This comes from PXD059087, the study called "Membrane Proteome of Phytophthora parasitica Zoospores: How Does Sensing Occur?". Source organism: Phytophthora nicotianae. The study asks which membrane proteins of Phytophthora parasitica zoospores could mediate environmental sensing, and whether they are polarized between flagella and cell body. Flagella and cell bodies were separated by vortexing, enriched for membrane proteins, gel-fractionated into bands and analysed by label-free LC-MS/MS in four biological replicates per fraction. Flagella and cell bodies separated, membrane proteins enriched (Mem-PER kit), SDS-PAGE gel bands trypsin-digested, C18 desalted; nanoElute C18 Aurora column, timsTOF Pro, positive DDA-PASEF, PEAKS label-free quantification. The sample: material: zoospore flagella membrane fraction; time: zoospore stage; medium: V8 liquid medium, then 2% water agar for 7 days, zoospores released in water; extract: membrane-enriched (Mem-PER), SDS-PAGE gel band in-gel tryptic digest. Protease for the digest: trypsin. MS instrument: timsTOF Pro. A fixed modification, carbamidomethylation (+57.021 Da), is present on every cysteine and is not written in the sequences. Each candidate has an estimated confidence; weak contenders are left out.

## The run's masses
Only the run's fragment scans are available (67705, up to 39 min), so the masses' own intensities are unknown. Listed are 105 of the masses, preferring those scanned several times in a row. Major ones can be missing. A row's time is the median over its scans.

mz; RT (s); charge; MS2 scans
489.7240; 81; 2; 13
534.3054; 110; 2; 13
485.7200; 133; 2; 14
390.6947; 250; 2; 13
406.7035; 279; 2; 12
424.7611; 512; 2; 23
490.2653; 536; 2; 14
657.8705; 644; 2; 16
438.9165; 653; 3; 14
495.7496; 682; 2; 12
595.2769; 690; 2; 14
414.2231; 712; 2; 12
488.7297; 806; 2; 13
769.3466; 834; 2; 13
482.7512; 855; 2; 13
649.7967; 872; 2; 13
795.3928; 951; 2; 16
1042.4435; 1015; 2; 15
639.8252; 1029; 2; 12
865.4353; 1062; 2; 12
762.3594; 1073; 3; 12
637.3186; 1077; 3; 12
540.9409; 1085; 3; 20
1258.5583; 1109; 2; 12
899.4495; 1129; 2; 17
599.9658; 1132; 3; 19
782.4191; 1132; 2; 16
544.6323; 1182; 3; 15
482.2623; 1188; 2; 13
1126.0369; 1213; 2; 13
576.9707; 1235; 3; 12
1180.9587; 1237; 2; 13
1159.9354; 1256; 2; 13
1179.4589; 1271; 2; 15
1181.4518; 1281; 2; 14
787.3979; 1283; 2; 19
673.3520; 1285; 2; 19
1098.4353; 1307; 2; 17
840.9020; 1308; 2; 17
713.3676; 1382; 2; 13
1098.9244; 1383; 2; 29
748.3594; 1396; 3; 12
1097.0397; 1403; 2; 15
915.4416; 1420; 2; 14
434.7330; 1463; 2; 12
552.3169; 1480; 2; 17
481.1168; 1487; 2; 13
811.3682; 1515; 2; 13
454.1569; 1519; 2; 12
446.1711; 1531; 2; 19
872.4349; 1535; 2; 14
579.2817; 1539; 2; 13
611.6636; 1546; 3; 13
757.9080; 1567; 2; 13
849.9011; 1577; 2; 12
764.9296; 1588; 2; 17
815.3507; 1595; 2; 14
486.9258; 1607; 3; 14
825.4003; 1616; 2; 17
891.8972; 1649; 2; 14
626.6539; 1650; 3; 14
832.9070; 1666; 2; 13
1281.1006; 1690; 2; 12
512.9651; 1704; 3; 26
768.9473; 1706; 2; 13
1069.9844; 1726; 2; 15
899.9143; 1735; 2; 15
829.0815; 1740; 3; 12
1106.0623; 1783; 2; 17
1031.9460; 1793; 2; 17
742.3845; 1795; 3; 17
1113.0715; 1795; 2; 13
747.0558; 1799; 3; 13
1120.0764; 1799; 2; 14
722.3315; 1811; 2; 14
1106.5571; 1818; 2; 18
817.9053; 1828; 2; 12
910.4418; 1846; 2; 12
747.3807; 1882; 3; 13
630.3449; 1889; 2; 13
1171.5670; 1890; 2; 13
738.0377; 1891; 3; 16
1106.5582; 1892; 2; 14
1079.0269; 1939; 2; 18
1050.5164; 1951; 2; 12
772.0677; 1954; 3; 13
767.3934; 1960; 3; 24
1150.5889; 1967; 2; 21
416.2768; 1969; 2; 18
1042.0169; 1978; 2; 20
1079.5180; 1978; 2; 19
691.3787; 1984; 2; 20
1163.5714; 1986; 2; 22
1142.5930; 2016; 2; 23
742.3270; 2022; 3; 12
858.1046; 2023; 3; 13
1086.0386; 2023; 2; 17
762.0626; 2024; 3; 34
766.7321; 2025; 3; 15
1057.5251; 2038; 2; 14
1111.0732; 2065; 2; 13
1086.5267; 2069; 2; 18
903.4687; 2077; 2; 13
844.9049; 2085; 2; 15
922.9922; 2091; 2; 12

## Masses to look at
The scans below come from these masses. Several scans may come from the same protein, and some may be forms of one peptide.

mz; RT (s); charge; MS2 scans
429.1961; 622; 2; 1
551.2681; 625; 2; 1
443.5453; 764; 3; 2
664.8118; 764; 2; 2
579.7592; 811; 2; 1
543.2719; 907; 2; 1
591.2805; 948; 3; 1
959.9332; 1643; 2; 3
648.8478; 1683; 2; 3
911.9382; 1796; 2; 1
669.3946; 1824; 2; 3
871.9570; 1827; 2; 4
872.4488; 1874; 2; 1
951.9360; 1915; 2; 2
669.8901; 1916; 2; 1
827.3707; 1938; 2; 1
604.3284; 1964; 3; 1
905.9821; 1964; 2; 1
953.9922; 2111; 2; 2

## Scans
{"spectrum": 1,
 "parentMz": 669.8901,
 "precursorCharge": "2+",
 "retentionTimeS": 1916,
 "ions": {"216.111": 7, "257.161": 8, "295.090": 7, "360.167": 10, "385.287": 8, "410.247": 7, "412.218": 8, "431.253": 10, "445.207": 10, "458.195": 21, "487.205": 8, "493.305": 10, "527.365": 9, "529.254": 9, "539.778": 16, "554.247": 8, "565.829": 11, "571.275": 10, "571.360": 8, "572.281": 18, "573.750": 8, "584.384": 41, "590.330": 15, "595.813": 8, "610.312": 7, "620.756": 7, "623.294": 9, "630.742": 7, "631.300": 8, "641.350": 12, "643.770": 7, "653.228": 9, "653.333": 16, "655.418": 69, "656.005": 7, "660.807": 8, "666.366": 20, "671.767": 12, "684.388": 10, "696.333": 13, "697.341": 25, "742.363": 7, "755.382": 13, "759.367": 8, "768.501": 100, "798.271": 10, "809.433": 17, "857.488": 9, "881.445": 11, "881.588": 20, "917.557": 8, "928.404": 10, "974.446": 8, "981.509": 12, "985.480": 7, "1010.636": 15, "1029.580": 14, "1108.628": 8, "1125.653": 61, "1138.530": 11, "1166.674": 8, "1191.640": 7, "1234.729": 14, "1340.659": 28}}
Ions assigned:
  458.195 b4+
  554.247 b5-NH3+
  571.275 b5+
  584.384 y6+
  655.418 y7+
  755.382 b7+
  768.501 y8+
  881.588 y9+
  1010.636 y10+
  1108.628 y11-NH3+
  1125.653 y11+
Proposed peptide: NVN(deam)EIIAPALVGK 98%

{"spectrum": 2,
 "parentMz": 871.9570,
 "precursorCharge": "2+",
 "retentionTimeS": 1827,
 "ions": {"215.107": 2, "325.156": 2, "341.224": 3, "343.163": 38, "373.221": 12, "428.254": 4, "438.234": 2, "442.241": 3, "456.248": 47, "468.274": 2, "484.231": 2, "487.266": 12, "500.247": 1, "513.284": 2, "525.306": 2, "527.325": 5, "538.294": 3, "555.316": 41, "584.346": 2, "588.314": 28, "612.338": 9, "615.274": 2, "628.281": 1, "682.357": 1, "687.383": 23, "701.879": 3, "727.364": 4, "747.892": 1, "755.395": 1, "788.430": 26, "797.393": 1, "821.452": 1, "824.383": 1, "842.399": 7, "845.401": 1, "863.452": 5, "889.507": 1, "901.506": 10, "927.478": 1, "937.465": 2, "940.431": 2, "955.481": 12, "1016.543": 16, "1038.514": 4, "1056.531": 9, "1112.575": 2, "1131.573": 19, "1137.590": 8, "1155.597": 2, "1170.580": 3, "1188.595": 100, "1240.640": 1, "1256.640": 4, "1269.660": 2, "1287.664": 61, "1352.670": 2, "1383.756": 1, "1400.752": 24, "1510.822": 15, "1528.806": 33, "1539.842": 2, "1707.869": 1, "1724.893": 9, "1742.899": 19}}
Ions assigned:
  215.107 b2+
  325.156 b3-H2O+
  343.163 b3+
  373.221 y3+
  428.254 a4+
  438.234 b4-H2O+
  456.248 b4+
  487.266 y4+
  527.325 a5+
  538.294 b5-NH3+
  555.316 b5+
  584.346 a6+
  588.314 y5+
  612.338 b6+
  687.383 y6+
  727.364 b7+
  788.430 y7+
  824.383 b8-H2O+
  842.399 b8+
  927.478 a9+
  937.465 b9-H2O+
  955.481 b9+
  1016.543 y9+
  1038.514 b10-H2O+
  1056.531 b10+
  1131.573 y10+
  1137.590 b11-H2O+
  1155.597 b11+
  1170.580 y11-H2O+
  1188.595 y11+
  1256.640 b12+
  1269.660 y12-H2O+
  1287.664 y12+
  1352.670 b13-H2O+
  1400.752 y13+
  1528.806 y14+
  1742.899 p+
Proposed peptide: DVQIVGDDLTVTNPTR 99%

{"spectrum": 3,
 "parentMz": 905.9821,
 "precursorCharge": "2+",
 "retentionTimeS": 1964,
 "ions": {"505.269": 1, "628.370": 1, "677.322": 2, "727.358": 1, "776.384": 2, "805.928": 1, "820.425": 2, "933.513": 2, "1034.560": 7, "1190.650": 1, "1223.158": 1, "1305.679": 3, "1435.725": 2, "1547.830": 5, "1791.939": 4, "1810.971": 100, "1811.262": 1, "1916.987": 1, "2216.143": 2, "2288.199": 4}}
Ions assigned:
  505.269 b4+
  677.322 b6+
  776.384 b7+
  820.425 y8+
  933.513 y9+
  1034.560 y10+
  1190.650 y12+
  1305.679 y13+
Proposed peptide: YVLEDGVTLTTVGMSPK as its M+1 isotope 90%

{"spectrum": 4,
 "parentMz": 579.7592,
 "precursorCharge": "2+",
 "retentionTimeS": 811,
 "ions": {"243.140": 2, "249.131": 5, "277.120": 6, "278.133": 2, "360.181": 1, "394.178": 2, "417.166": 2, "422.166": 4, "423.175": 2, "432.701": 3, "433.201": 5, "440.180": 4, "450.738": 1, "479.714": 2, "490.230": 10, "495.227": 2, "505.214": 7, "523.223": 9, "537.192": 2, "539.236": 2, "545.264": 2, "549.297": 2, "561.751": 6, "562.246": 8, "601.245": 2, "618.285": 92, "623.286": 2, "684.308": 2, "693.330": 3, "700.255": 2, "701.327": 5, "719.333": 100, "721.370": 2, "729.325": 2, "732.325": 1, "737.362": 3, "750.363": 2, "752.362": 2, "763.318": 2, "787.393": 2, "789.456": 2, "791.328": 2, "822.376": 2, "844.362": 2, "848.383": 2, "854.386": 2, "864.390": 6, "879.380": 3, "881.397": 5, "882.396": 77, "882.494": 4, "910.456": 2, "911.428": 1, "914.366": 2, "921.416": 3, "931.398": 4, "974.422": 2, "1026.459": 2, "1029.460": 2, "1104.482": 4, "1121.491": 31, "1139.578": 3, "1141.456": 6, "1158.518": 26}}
Ions assigned:
  277.120 b2+
  422.166 b3-H2O+
  432.701 y8-H2O++
  440.180 b3+
  490.230 y4+
  523.223 b4-H2O+
  618.285 y6+
  701.327 y7-H2O+
  719.333 y7+
  864.390 y8-H2O+
  882.396 y8+
  1029.460 y9+
Proposed peptide: EFYTGAEDAR 99%

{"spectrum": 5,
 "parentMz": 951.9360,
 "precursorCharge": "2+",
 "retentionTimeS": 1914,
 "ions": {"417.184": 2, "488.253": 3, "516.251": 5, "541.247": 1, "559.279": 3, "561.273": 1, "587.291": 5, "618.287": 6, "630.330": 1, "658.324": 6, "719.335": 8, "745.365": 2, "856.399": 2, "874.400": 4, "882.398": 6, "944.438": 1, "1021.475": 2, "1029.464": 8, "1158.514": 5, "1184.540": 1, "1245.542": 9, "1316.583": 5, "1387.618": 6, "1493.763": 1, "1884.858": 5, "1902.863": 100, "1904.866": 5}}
Compared with scan 4, the neutral mass is about 744.35 Da heavier. Shared peaks include scan 4's y6+, y7+, y8+ and y9+. Shifted by that mass: that scan's b2+ to 1021.475 (b10+ here), b3+ to 1184.540 (b11+ here).
Ions assigned:
  417.184 b4+
  488.253 a5+
  516.251 b5+
  561.273 y5+
  587.291 b6+
  618.287 y6+
  630.330 a7+
  658.324 b7+
  719.335 y7+
  745.365 b8+
  856.399 b9-H2O+
  874.400 b9+
  882.398 y8+
  1021.475 b10+
  1029.464 y9+
  1158.514 y10+
  1184.540 b11+
  1245.542 y11+
  1316.583 y12+
  1387.618 y13+
  1902.863 p+
Proposed peptide: LGMDVAASEFYTGAEDAR 99%

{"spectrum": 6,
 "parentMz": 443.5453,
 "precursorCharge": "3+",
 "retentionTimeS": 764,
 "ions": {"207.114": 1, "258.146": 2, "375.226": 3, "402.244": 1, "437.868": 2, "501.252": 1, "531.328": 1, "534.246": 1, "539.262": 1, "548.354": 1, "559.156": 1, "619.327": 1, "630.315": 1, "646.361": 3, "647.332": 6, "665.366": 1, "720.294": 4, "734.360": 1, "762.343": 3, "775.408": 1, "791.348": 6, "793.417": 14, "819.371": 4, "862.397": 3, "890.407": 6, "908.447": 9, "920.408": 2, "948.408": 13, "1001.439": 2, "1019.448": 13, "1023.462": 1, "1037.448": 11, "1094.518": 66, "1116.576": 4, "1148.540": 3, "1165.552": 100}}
Ions assigned:
  207.114 a2+
  258.146 y2-H2O+
  375.226 y3+
  437.868 p-NH3+++
  646.361 y5+
  775.408 y6-H2O+
  793.417 y6+
  908.447 y7+
  1094.518 y9+
  1148.540 y10-NH3+
  1165.552 y10+
Proposed peptide: YAGEDFRDVEK 98%

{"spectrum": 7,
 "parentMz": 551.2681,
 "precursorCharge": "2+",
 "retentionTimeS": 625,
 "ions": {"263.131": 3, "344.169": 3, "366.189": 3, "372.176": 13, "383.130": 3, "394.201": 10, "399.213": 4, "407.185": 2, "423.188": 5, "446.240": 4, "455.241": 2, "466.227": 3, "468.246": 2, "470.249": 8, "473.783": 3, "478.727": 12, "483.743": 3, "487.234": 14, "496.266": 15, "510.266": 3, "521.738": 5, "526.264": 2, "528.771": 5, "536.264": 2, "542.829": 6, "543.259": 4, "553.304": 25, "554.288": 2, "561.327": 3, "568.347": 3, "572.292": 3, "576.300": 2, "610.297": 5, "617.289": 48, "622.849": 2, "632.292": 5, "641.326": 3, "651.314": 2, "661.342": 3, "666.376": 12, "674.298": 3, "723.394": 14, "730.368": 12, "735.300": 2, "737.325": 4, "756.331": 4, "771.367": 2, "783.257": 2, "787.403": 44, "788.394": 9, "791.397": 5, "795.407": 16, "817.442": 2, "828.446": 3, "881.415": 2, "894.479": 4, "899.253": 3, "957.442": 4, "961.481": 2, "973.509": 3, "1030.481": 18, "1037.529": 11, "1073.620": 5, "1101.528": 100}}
Ions assigned:
  372.176 b4+
  394.201 y7++
  399.213 y3+
  455.241 y8-CH4SO++
  470.249 y4+
  478.727 y8-NH3++
  487.234 y8++
  617.289 y5+
  632.292 b6+
  666.376 y6-CH4SO+
  723.394 y7-CH4SO+
  730.368 y6+
  787.403 y7+
  1030.481 y9+
  1101.528 p+
Proposed peptide: AGWGIM(ox)ASHR 99%

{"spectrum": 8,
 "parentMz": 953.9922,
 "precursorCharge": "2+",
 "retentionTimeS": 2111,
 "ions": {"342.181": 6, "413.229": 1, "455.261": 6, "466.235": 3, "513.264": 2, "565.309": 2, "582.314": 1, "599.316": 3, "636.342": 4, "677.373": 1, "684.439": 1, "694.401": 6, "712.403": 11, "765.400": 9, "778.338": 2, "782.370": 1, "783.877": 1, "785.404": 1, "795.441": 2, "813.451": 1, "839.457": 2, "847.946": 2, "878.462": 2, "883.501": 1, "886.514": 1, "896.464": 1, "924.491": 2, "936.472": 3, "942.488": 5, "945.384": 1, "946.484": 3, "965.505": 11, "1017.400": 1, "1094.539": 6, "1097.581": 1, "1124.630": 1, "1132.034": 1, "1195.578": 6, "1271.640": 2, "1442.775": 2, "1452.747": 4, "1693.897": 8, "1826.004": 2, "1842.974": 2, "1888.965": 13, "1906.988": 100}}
Ions assigned:
  342.181 b3+
  455.261 b4+
  466.235 y4+
  565.309 y5+
  599.316 b6+
  636.342 y6+
  694.401 b7-H2O+
  712.403 b7+
  795.441 b8-H2O+
  813.451 b8+
  878.462 y8+
  924.491 b9-H2O+
  942.488 b9+
  965.505 y9+
  1094.539 y10+
  1195.578 y11+
  1271.640 b12+
  1452.747 y14+
  1693.897 y16+
  1906.988 p+
Proposed peptide: VNQIGSITESIEAVTM(ox)AK 99%

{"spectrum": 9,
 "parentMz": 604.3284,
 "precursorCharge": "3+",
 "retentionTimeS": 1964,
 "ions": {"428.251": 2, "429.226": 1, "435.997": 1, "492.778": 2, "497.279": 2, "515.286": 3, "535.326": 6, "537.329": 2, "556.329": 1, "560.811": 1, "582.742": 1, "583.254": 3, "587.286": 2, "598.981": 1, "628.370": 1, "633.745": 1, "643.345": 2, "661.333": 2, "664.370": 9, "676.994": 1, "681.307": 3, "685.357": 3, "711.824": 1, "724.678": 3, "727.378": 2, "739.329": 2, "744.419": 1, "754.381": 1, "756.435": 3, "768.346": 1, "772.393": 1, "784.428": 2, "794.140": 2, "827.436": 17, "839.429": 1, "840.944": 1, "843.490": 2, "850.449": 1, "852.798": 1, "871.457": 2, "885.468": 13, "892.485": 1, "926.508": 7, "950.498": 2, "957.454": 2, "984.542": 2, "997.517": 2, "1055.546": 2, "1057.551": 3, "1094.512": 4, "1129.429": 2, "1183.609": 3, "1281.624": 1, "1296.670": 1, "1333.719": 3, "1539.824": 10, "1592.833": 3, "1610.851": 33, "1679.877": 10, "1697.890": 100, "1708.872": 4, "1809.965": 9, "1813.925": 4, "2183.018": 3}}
Ions assigned:
  428.251 ADKL internal
  492.778 b9++
  497.279 b5-H2O+
  515.286 b5+
  535.326 y5+
  628.370 b6+
  664.370 y6+
  756.435 b7+
  827.436 y7+
  840.944 y15-NH3++
  885.468 b8+
  926.508 y8+
  984.542 b9+
  1055.546 y9+
  1183.609 y10+
  1539.824 y13+
  1592.833 y14-H2O+
  1610.851 y14+
  1679.877 y15-H2O+
  1697.890 y15+
Proposed peptide: ISADKLQEVYEGFIAK 99%

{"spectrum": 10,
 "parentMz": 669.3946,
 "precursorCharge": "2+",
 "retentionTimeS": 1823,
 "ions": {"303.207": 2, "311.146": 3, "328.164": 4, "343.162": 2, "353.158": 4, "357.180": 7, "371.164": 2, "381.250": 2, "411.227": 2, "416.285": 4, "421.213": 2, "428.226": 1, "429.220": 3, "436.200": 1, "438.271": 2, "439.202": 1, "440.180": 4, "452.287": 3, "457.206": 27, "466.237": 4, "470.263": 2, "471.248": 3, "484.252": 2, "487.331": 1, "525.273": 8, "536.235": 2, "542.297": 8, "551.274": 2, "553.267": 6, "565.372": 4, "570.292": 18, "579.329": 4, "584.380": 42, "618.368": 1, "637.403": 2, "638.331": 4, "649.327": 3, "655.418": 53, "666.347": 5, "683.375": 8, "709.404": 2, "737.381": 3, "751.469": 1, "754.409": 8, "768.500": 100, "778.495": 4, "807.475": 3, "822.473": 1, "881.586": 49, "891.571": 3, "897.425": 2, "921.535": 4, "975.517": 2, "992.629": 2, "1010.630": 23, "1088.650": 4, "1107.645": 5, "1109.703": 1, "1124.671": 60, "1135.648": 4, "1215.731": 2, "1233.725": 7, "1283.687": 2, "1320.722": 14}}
Against scan 1, the neutral mass is about 0.99 Da lighter. The peaks in common include scan 1's y6+, y7+, y8+, y9+ and y10+. Shifted by that mass: scan 1's b4+ to 457.206, b5+ to 570.292, b7+ to 754.409, y11+ to 1124.671.
Ions assigned:
  303.207 y3+
  328.164 b3+
  343.162 VNE internal
  357.180 NEI internal
  381.250 PALV internal
  416.285 y4+
  438.271 PALVG internal
  440.180 b4-NH3+
  457.206 b4+
  470.263 NEII internal
  487.331 y5+
  542.297 a5+
  553.267 b5-NH3+
  570.292 b5+
  584.380 y6+
  655.418 y7+
  666.347 b6-NH3+
  683.375 b6+
  737.381 b7-NH3+
  751.469 y8-NH3+
  754.409 b7+
  768.500 y8+
  881.586 y9+
  992.629 y10-H2O+
  1010.630 y10+
  1107.645 y11-NH3+
  1124.671 y11+
Proposed peptide: NVNEIIAPALVGK 99%

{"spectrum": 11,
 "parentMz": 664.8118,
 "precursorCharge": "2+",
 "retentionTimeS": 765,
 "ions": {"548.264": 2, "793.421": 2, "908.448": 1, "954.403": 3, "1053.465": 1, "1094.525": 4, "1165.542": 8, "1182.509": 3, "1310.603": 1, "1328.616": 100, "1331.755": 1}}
The same neutral mass as scan 6, in a different charge state and at about the same time. Shared peaks include scan 6's y6+, y7+ and y10+.
Ions assigned:
  793.421 y6+
  908.448 y7+
  954.403 b8+
  1053.465 b9+
  1165.542 y10+
  1182.509 b10+
  1328.616 p+
Proposed peptide: YAGEDFRDVEK 99%

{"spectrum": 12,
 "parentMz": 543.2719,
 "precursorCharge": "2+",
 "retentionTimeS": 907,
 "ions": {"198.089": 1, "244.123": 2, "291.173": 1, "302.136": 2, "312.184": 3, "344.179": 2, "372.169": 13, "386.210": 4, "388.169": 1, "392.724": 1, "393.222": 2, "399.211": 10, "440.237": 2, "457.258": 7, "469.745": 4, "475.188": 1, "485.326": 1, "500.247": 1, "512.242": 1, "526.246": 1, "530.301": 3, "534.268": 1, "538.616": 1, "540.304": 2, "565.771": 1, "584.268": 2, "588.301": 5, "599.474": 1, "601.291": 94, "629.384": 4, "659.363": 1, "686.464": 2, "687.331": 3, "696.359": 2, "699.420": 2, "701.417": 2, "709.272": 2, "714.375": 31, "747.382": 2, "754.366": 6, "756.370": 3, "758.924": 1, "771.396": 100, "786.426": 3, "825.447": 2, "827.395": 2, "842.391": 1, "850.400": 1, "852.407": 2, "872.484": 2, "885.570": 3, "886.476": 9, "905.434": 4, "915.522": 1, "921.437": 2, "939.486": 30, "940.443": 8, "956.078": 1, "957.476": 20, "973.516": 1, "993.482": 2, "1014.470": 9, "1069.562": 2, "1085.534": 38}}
Relative to scan 7, the neutral mass is about 15.99 Da lighter. The peaks in common include scan 7's b4+ and y3+. Shifted by that mass: that scan's y5+ to 601.291, y6+ to 714.375, y7+ to 771.396.
Ions assigned:
  372.169 b4+
  399.211 y3+
  534.268 p-H2O++
  584.268 y5-NH3+
  601.291 y5+
  687.331 b7+
  696.359 y6-H2O+
  714.375 y6+
  754.366 y7-NH3+
  771.396 y7+
  940.443 y8-NH3+
  957.476 y8+
  1085.534 p+
Proposed peptide: AGWGIMASHR 99%

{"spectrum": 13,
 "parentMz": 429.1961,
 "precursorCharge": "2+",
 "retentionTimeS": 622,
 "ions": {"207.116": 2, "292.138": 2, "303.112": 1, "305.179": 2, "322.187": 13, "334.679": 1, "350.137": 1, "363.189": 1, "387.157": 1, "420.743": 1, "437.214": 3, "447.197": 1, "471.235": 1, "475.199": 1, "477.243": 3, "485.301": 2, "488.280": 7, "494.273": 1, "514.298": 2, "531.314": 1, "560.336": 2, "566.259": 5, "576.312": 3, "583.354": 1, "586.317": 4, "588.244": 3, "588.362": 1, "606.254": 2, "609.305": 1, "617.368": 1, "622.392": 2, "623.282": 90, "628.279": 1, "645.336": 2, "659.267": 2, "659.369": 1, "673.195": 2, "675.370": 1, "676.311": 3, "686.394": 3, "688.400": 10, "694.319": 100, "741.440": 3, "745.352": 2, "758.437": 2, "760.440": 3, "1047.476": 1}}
Compared with scan 11, this peptide measures about 471.23 Da lighter. Shifted by that mass: that scan's y6+ to 322.187 (y2+ here), y7+ to 437.214 (y3+ here), y10+ to 694.319 (y6+ here).
Ions assigned:
  207.116 a2+
  322.187 y2+
  437.214 y3+
  566.259 y4+
  606.254 y5-NH3+
  623.282 y5+
  676.311 y6-H2O+
  694.319 y6+
Proposed peptide: YAGEDFR 99%

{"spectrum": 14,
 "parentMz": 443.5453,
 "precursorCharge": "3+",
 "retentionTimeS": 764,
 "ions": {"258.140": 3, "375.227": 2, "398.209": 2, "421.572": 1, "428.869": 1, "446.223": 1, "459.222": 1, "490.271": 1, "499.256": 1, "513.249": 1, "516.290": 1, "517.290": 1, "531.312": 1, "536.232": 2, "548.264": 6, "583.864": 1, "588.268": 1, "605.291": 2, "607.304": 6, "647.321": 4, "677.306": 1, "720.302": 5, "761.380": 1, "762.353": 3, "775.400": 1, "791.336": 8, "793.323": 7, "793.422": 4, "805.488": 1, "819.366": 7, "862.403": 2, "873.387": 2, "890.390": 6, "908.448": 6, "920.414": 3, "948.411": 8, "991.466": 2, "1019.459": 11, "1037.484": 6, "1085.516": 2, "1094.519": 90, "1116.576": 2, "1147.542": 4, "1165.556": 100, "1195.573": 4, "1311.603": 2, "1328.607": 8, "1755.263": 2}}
The same precursor as scan 6 and at about the same time. Recurring here: scan 6's y3+, y6+, y7+, y9+ and y10+.
Ions assigned:
  258.140 y2-H2O+
  375.227 y3+
  775.400 y6-H2O+
  793.422 y6+
  908.448 y7+
  1037.484 y8+
  1094.519 y9+
  1147.542 y10-H2O+
  1165.556 y10+
Proposed peptide: YAGEDFRDVEK 99%

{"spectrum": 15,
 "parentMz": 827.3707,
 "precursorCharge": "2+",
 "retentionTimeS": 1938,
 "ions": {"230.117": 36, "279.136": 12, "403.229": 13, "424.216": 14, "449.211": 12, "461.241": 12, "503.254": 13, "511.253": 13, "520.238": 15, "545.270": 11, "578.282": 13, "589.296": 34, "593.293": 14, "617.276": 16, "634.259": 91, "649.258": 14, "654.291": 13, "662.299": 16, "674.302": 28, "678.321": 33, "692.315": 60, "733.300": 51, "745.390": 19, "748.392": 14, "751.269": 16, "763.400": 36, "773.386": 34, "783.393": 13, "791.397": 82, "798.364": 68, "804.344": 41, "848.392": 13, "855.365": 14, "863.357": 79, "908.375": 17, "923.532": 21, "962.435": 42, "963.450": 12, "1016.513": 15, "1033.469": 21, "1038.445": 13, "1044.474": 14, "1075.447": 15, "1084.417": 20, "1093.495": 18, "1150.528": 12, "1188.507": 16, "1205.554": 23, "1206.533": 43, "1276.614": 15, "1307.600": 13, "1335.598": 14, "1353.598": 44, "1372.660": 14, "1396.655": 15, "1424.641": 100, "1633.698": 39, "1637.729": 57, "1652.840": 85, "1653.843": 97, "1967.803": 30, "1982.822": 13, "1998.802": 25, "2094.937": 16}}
Ions assigned:
  230.117 y2+
  449.211 b4+
  520.238 b5+
  674.302 b7-H2O+
  692.315 b7+
  763.400 a8+
  773.386 b8-H2O+
  791.397 b8+
  863.357 y9+
  962.435 y10+
  963.450 b10+
  1033.469 y11+
  1188.507 b13-H2O+
  1205.554 y13+
  1206.533 b13+
  1335.598 b14-H2O+
  1353.598 b14+
  1396.655 a15+
  1424.641 b15+
Proposed peptide: YGLDATAVGDEGGFAPN 99%

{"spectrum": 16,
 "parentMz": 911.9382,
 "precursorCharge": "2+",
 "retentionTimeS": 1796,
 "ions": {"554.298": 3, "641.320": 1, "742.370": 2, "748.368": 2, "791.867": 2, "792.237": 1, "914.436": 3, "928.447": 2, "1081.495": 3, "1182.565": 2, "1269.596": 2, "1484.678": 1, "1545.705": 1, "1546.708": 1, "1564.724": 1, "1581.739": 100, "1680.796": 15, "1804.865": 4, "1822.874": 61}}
Ions assigned:
  554.298 b7+
  641.320 b8+
  742.370 b9+
  748.368 y6+
  928.447 b11+
  1081.495 y9+
  1182.565 y10+
  1269.596 y11+
  1484.678 y14+
  1564.724 y15-NH3+
  1581.739 y15+
  1680.796 y16+
  1822.874 p+
Proposed peptide: AAVPSGASTGEFEALEMR 90%

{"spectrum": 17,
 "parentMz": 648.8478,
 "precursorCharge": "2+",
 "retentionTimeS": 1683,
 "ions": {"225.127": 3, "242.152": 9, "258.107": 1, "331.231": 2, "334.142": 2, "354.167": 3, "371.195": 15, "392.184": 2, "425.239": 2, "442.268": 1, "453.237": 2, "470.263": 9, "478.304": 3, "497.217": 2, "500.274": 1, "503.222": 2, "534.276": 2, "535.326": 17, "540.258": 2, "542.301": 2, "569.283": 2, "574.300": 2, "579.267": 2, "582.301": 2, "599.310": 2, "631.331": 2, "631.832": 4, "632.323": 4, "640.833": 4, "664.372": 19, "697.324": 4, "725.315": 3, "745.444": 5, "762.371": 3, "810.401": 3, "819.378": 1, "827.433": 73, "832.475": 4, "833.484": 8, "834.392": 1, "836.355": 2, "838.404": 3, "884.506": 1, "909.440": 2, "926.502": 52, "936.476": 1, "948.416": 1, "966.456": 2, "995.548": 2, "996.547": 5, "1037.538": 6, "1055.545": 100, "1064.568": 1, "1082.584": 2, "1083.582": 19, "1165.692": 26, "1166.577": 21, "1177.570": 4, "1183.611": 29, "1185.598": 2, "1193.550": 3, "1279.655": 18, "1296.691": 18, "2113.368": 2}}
Compared with scan 9, the neutral mass is about 514.28 Da lighter. The peaks in common include that scan's y5+, y6+, y7+, y8+, y9+ and y10+. Moved by the same mass: scan 9's b7+ to 242.152 (b2+ here), b8+ to 371.195 (b3+ here), b9+ to 470.263 (b4+ here).
Ions assigned:
  225.127 b2-NH3+
  242.152 b2+
  258.107 QE internal
  331.231 y3+
  334.142 EGF internal
  354.167 b3-NH3+
  371.195 b3+
  392.184 EVY internal
  442.268 a4+
  453.237 b4-NH3+
  470.263 b4+
  478.304 y4+
  535.326 y5+
  664.372 y6+
  762.371 b6+
  810.401 y7-NH3+
  827.433 y7+
  926.502 y8+
  966.456 b8+
  1037.538 y9-H2O+
  1055.545 y9+
  1166.577 y10-NH3+
  1183.611 y10+
  1296.691 p+
Proposed peptide: LQEVYEGFIAK 99%
Apparently also in the isolation window: VLSYSPSTLSLK, 2+, precursor 647.87. Ions: y7+ 745.444, y8+ 832.475, y9+ 995.548, y10+ 1082.584

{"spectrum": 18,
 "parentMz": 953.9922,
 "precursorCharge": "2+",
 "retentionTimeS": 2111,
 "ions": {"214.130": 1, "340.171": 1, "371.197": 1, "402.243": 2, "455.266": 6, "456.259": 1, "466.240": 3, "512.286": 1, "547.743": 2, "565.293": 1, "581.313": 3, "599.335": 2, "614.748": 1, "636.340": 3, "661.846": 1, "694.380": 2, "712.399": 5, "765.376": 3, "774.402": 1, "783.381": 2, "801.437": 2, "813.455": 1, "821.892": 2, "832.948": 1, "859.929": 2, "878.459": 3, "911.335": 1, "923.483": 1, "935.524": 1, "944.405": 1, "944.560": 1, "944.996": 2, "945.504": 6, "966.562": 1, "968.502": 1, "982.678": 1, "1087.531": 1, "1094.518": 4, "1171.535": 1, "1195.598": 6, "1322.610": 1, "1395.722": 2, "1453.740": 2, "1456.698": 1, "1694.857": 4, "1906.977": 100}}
The same precursor as scan 8 and at about the same time. Shared peaks include that scan's b4+, b7+, b8+, y4+, y6+, y8+, y10+ and y11+.
Ions assigned:
  455.266 b4+
  466.240 y4+
  512.286 b5+
  565.293 y5+
  581.313 b6-H2O+
  636.340 y6+
  694.380 b7-H2O+
  712.399 b7+
  765.376 y7+
  774.402 y15-H2O++
  813.455 b8+
  878.459 y8+
  944.996 p-H2O++
  1094.518 y10+
  1195.598 y11+
  1395.722 y13+
  1906.977 p+
Proposed peptide: VNQIGSITESIEAVTM(ox)AK 99%

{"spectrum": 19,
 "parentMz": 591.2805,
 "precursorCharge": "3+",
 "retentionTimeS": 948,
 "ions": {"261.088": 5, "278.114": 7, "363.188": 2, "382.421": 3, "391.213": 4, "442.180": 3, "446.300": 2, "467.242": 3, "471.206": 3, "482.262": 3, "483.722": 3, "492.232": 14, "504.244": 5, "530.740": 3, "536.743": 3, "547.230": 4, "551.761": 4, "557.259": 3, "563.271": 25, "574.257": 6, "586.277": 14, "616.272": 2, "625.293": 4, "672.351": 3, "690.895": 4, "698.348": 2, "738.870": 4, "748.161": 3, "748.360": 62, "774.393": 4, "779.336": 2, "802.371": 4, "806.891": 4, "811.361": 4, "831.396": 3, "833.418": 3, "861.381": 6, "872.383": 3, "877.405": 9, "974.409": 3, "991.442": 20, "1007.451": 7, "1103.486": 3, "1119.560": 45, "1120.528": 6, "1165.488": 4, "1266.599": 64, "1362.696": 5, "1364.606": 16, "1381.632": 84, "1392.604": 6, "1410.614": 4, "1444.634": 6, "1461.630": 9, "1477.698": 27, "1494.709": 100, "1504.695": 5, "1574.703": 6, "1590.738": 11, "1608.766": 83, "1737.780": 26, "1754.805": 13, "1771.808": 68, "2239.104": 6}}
Ions assigned:
  261.088 b2-NH3+
  278.114 b2+
  363.188 y3+
  492.232 y4+
  551.761 y10-NH3++
  563.271 y5+
  625.293 y11-NH3++
  738.870 y13-H2O++
  748.360 y7+
  877.405 y8+
  974.409 y9-NH3+
  991.442 y9+
  1007.451 b8-NH3+
  1120.528 b9-H2O+
  1266.599 y11+
  1364.606 y12-NH3+
  1381.632 y12+
  1392.604 b12-NH3+
  1477.698 y13-NH3+
  1494.709 y13+
  1590.738 y14-H2O+
  1608.766 y14+
Proposed peptide: YNLDFKNENAAESEK 99%

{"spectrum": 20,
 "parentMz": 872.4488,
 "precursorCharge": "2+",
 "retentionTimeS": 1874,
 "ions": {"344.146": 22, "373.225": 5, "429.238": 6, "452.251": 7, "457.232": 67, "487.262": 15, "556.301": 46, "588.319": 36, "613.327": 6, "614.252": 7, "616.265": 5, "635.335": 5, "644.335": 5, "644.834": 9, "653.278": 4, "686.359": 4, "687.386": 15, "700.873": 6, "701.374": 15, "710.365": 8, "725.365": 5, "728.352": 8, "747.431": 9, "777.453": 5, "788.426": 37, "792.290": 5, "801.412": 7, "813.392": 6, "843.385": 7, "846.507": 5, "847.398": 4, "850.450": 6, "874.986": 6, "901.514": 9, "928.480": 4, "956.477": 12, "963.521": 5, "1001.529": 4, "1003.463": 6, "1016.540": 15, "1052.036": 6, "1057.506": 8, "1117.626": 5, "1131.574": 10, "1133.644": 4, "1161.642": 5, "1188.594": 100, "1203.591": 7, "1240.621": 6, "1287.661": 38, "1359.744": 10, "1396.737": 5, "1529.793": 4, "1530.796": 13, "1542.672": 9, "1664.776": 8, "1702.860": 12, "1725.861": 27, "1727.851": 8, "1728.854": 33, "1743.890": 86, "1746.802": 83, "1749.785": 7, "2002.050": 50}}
Compared with scan 2, the neutral mass is about 0.98 Da heavier. The peaks in common include that scan's y4+, y5+, y6+, y7+, y9+, y10+, y11+ and y12+. Moved by the same mass: that scan's b3+ to 344.146, b4+ to 457.232, b5+ to 556.301, b6+ to 613.327, b7+ to 728.352.
Ions assigned:
  344.146 b3+
  373.225 y3+
  429.238 a4+
  457.232 b4+
  487.262 y4+
  556.301 b5+
  588.319 y5+
  613.327 b6+
  635.335 y12-H2O++
  644.335 y12++
  687.386 y6+
  700.873 y13++
  728.352 b7+
  788.426 y7+
  843.385 b8+
  901.514 y8+
  956.477 b9+
  1016.540 y9+
  1057.506 b10+
  1131.574 y10+
  1188.594 y11+
  1240.621 b12-NH3+
  1287.661 y12+
  1529.793 y14+
  1743.890 p+
Proposed peptide: DVQ(deam)IVGDDLTVTNPTR 98%

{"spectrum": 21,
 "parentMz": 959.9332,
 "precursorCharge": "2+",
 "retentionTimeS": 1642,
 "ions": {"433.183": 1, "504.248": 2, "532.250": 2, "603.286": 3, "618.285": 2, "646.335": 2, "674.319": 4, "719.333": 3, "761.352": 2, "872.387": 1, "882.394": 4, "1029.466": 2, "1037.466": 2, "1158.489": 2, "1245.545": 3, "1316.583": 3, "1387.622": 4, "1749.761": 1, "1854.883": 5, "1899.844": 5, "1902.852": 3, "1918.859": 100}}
Against scan 5, the neutral mass is about 15.99 Da heavier. The peaks in common include scan 5's y6+, y7+, y8+, y9+, y11+, y12+ and y13+. Shifted by that mass: scan 5's b4+ to 433.183, b5+ to 532.250, b6+ to 603.286, b7+ to 674.319, b8+ to 761.352.
Ions assigned:
  433.183 b4+
  504.248 a5+
  532.250 b5+
  603.286 b6+
  618.285 y6+
  674.319 b7+
  719.333 y7+
  761.352 b8+
  872.387 b9-H2O+
  882.394 y8+
  1029.466 y9+
  1037.466 b10+
  1245.545 y11+
  1316.583 y12+
  1387.622 y13+
  1918.859 p+
Proposed peptide: LGM(ox)DVAASEFYTGAEDAR 99%

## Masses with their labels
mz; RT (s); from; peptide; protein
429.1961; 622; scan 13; YAGEDFR; phosphopyruvate hydratase (W2N4G8)
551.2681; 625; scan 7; AGWGIM(ox)ASHR; phosphopyruvate hydratase (W2N4G8)
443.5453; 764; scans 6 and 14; YAGEDFRDVEK; phosphopyruvate hydratase (W2N4G8)
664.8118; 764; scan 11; YAGEDFRDVEK; phosphopyruvate hydratase (W2N4G8)
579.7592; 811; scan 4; EFYTGAEDAR; phosphopyruvate hydratase (W2N4G8)
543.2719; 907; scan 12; AGWGIMASHR; phosphopyruvate hydratase (W2N4G8)
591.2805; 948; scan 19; YNLDFKNENAAESEK; phosphopyruvate hydratase (W2N4G8)
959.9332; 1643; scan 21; LGM(ox)DVAASEFYTGAEDAR; phosphopyruvate hydratase (W2N4G8)
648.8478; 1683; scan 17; LQEVYEGFIAK; phosphopyruvate hydratase (W2N4G8)
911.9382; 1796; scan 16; AAVPSGASTGEFEALEMR; phosphopyruvate hydratase (W2N4G8)
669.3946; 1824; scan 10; NVNEIIAPALVGK; phosphopyruvate hydratase (W2N4G8)
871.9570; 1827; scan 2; DVQIVGDDLTVTNPTR; phosphopyruvate hydratase (W2N4G8)
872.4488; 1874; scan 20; DVQ(deam)IVGDDLTVTNPTR; phosphopyruvate hydratase (W2N4G8)
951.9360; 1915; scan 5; LGMDVAASEFYTGAEDAR; phosphopyruvate hydratase (W2N4G8)
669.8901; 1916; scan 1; NVN(deam)EIIAPALVGK; phosphopyruvate hydratase (W2N4G8)
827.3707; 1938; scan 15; YGLDATAVGDEGGFAPN; phosphopyruvate hydratase (W2N4G8)
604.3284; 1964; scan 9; ISADKLQEVYEGFIAK; phosphopyruvate hydratase (W2N4G8)
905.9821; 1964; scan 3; YVLEDGVTLTTVGMSPK as its M+1 isotope; Serine/threonine-protein kinase CTR1 (A0A0W8D5H6)
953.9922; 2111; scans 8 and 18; VNQIGSITESIEAVTM(ox)AK; phosphopyruvate hydratase (W2N4G8)

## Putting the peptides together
- Scans 1, 2, 4, 5, 6, 7, 8, 9, 10, 11, 12, 13, 14, 15, 16, 17, 18, 19, 20 and 21: 13 peptides of phosphopyruvate hydratase (L914_11005, W2N4G8). These scans cover residues 63-80, 97-109, 233-249, 275-323, 355-370, 387-404, 406-415 and 466-476 of its 482 residues.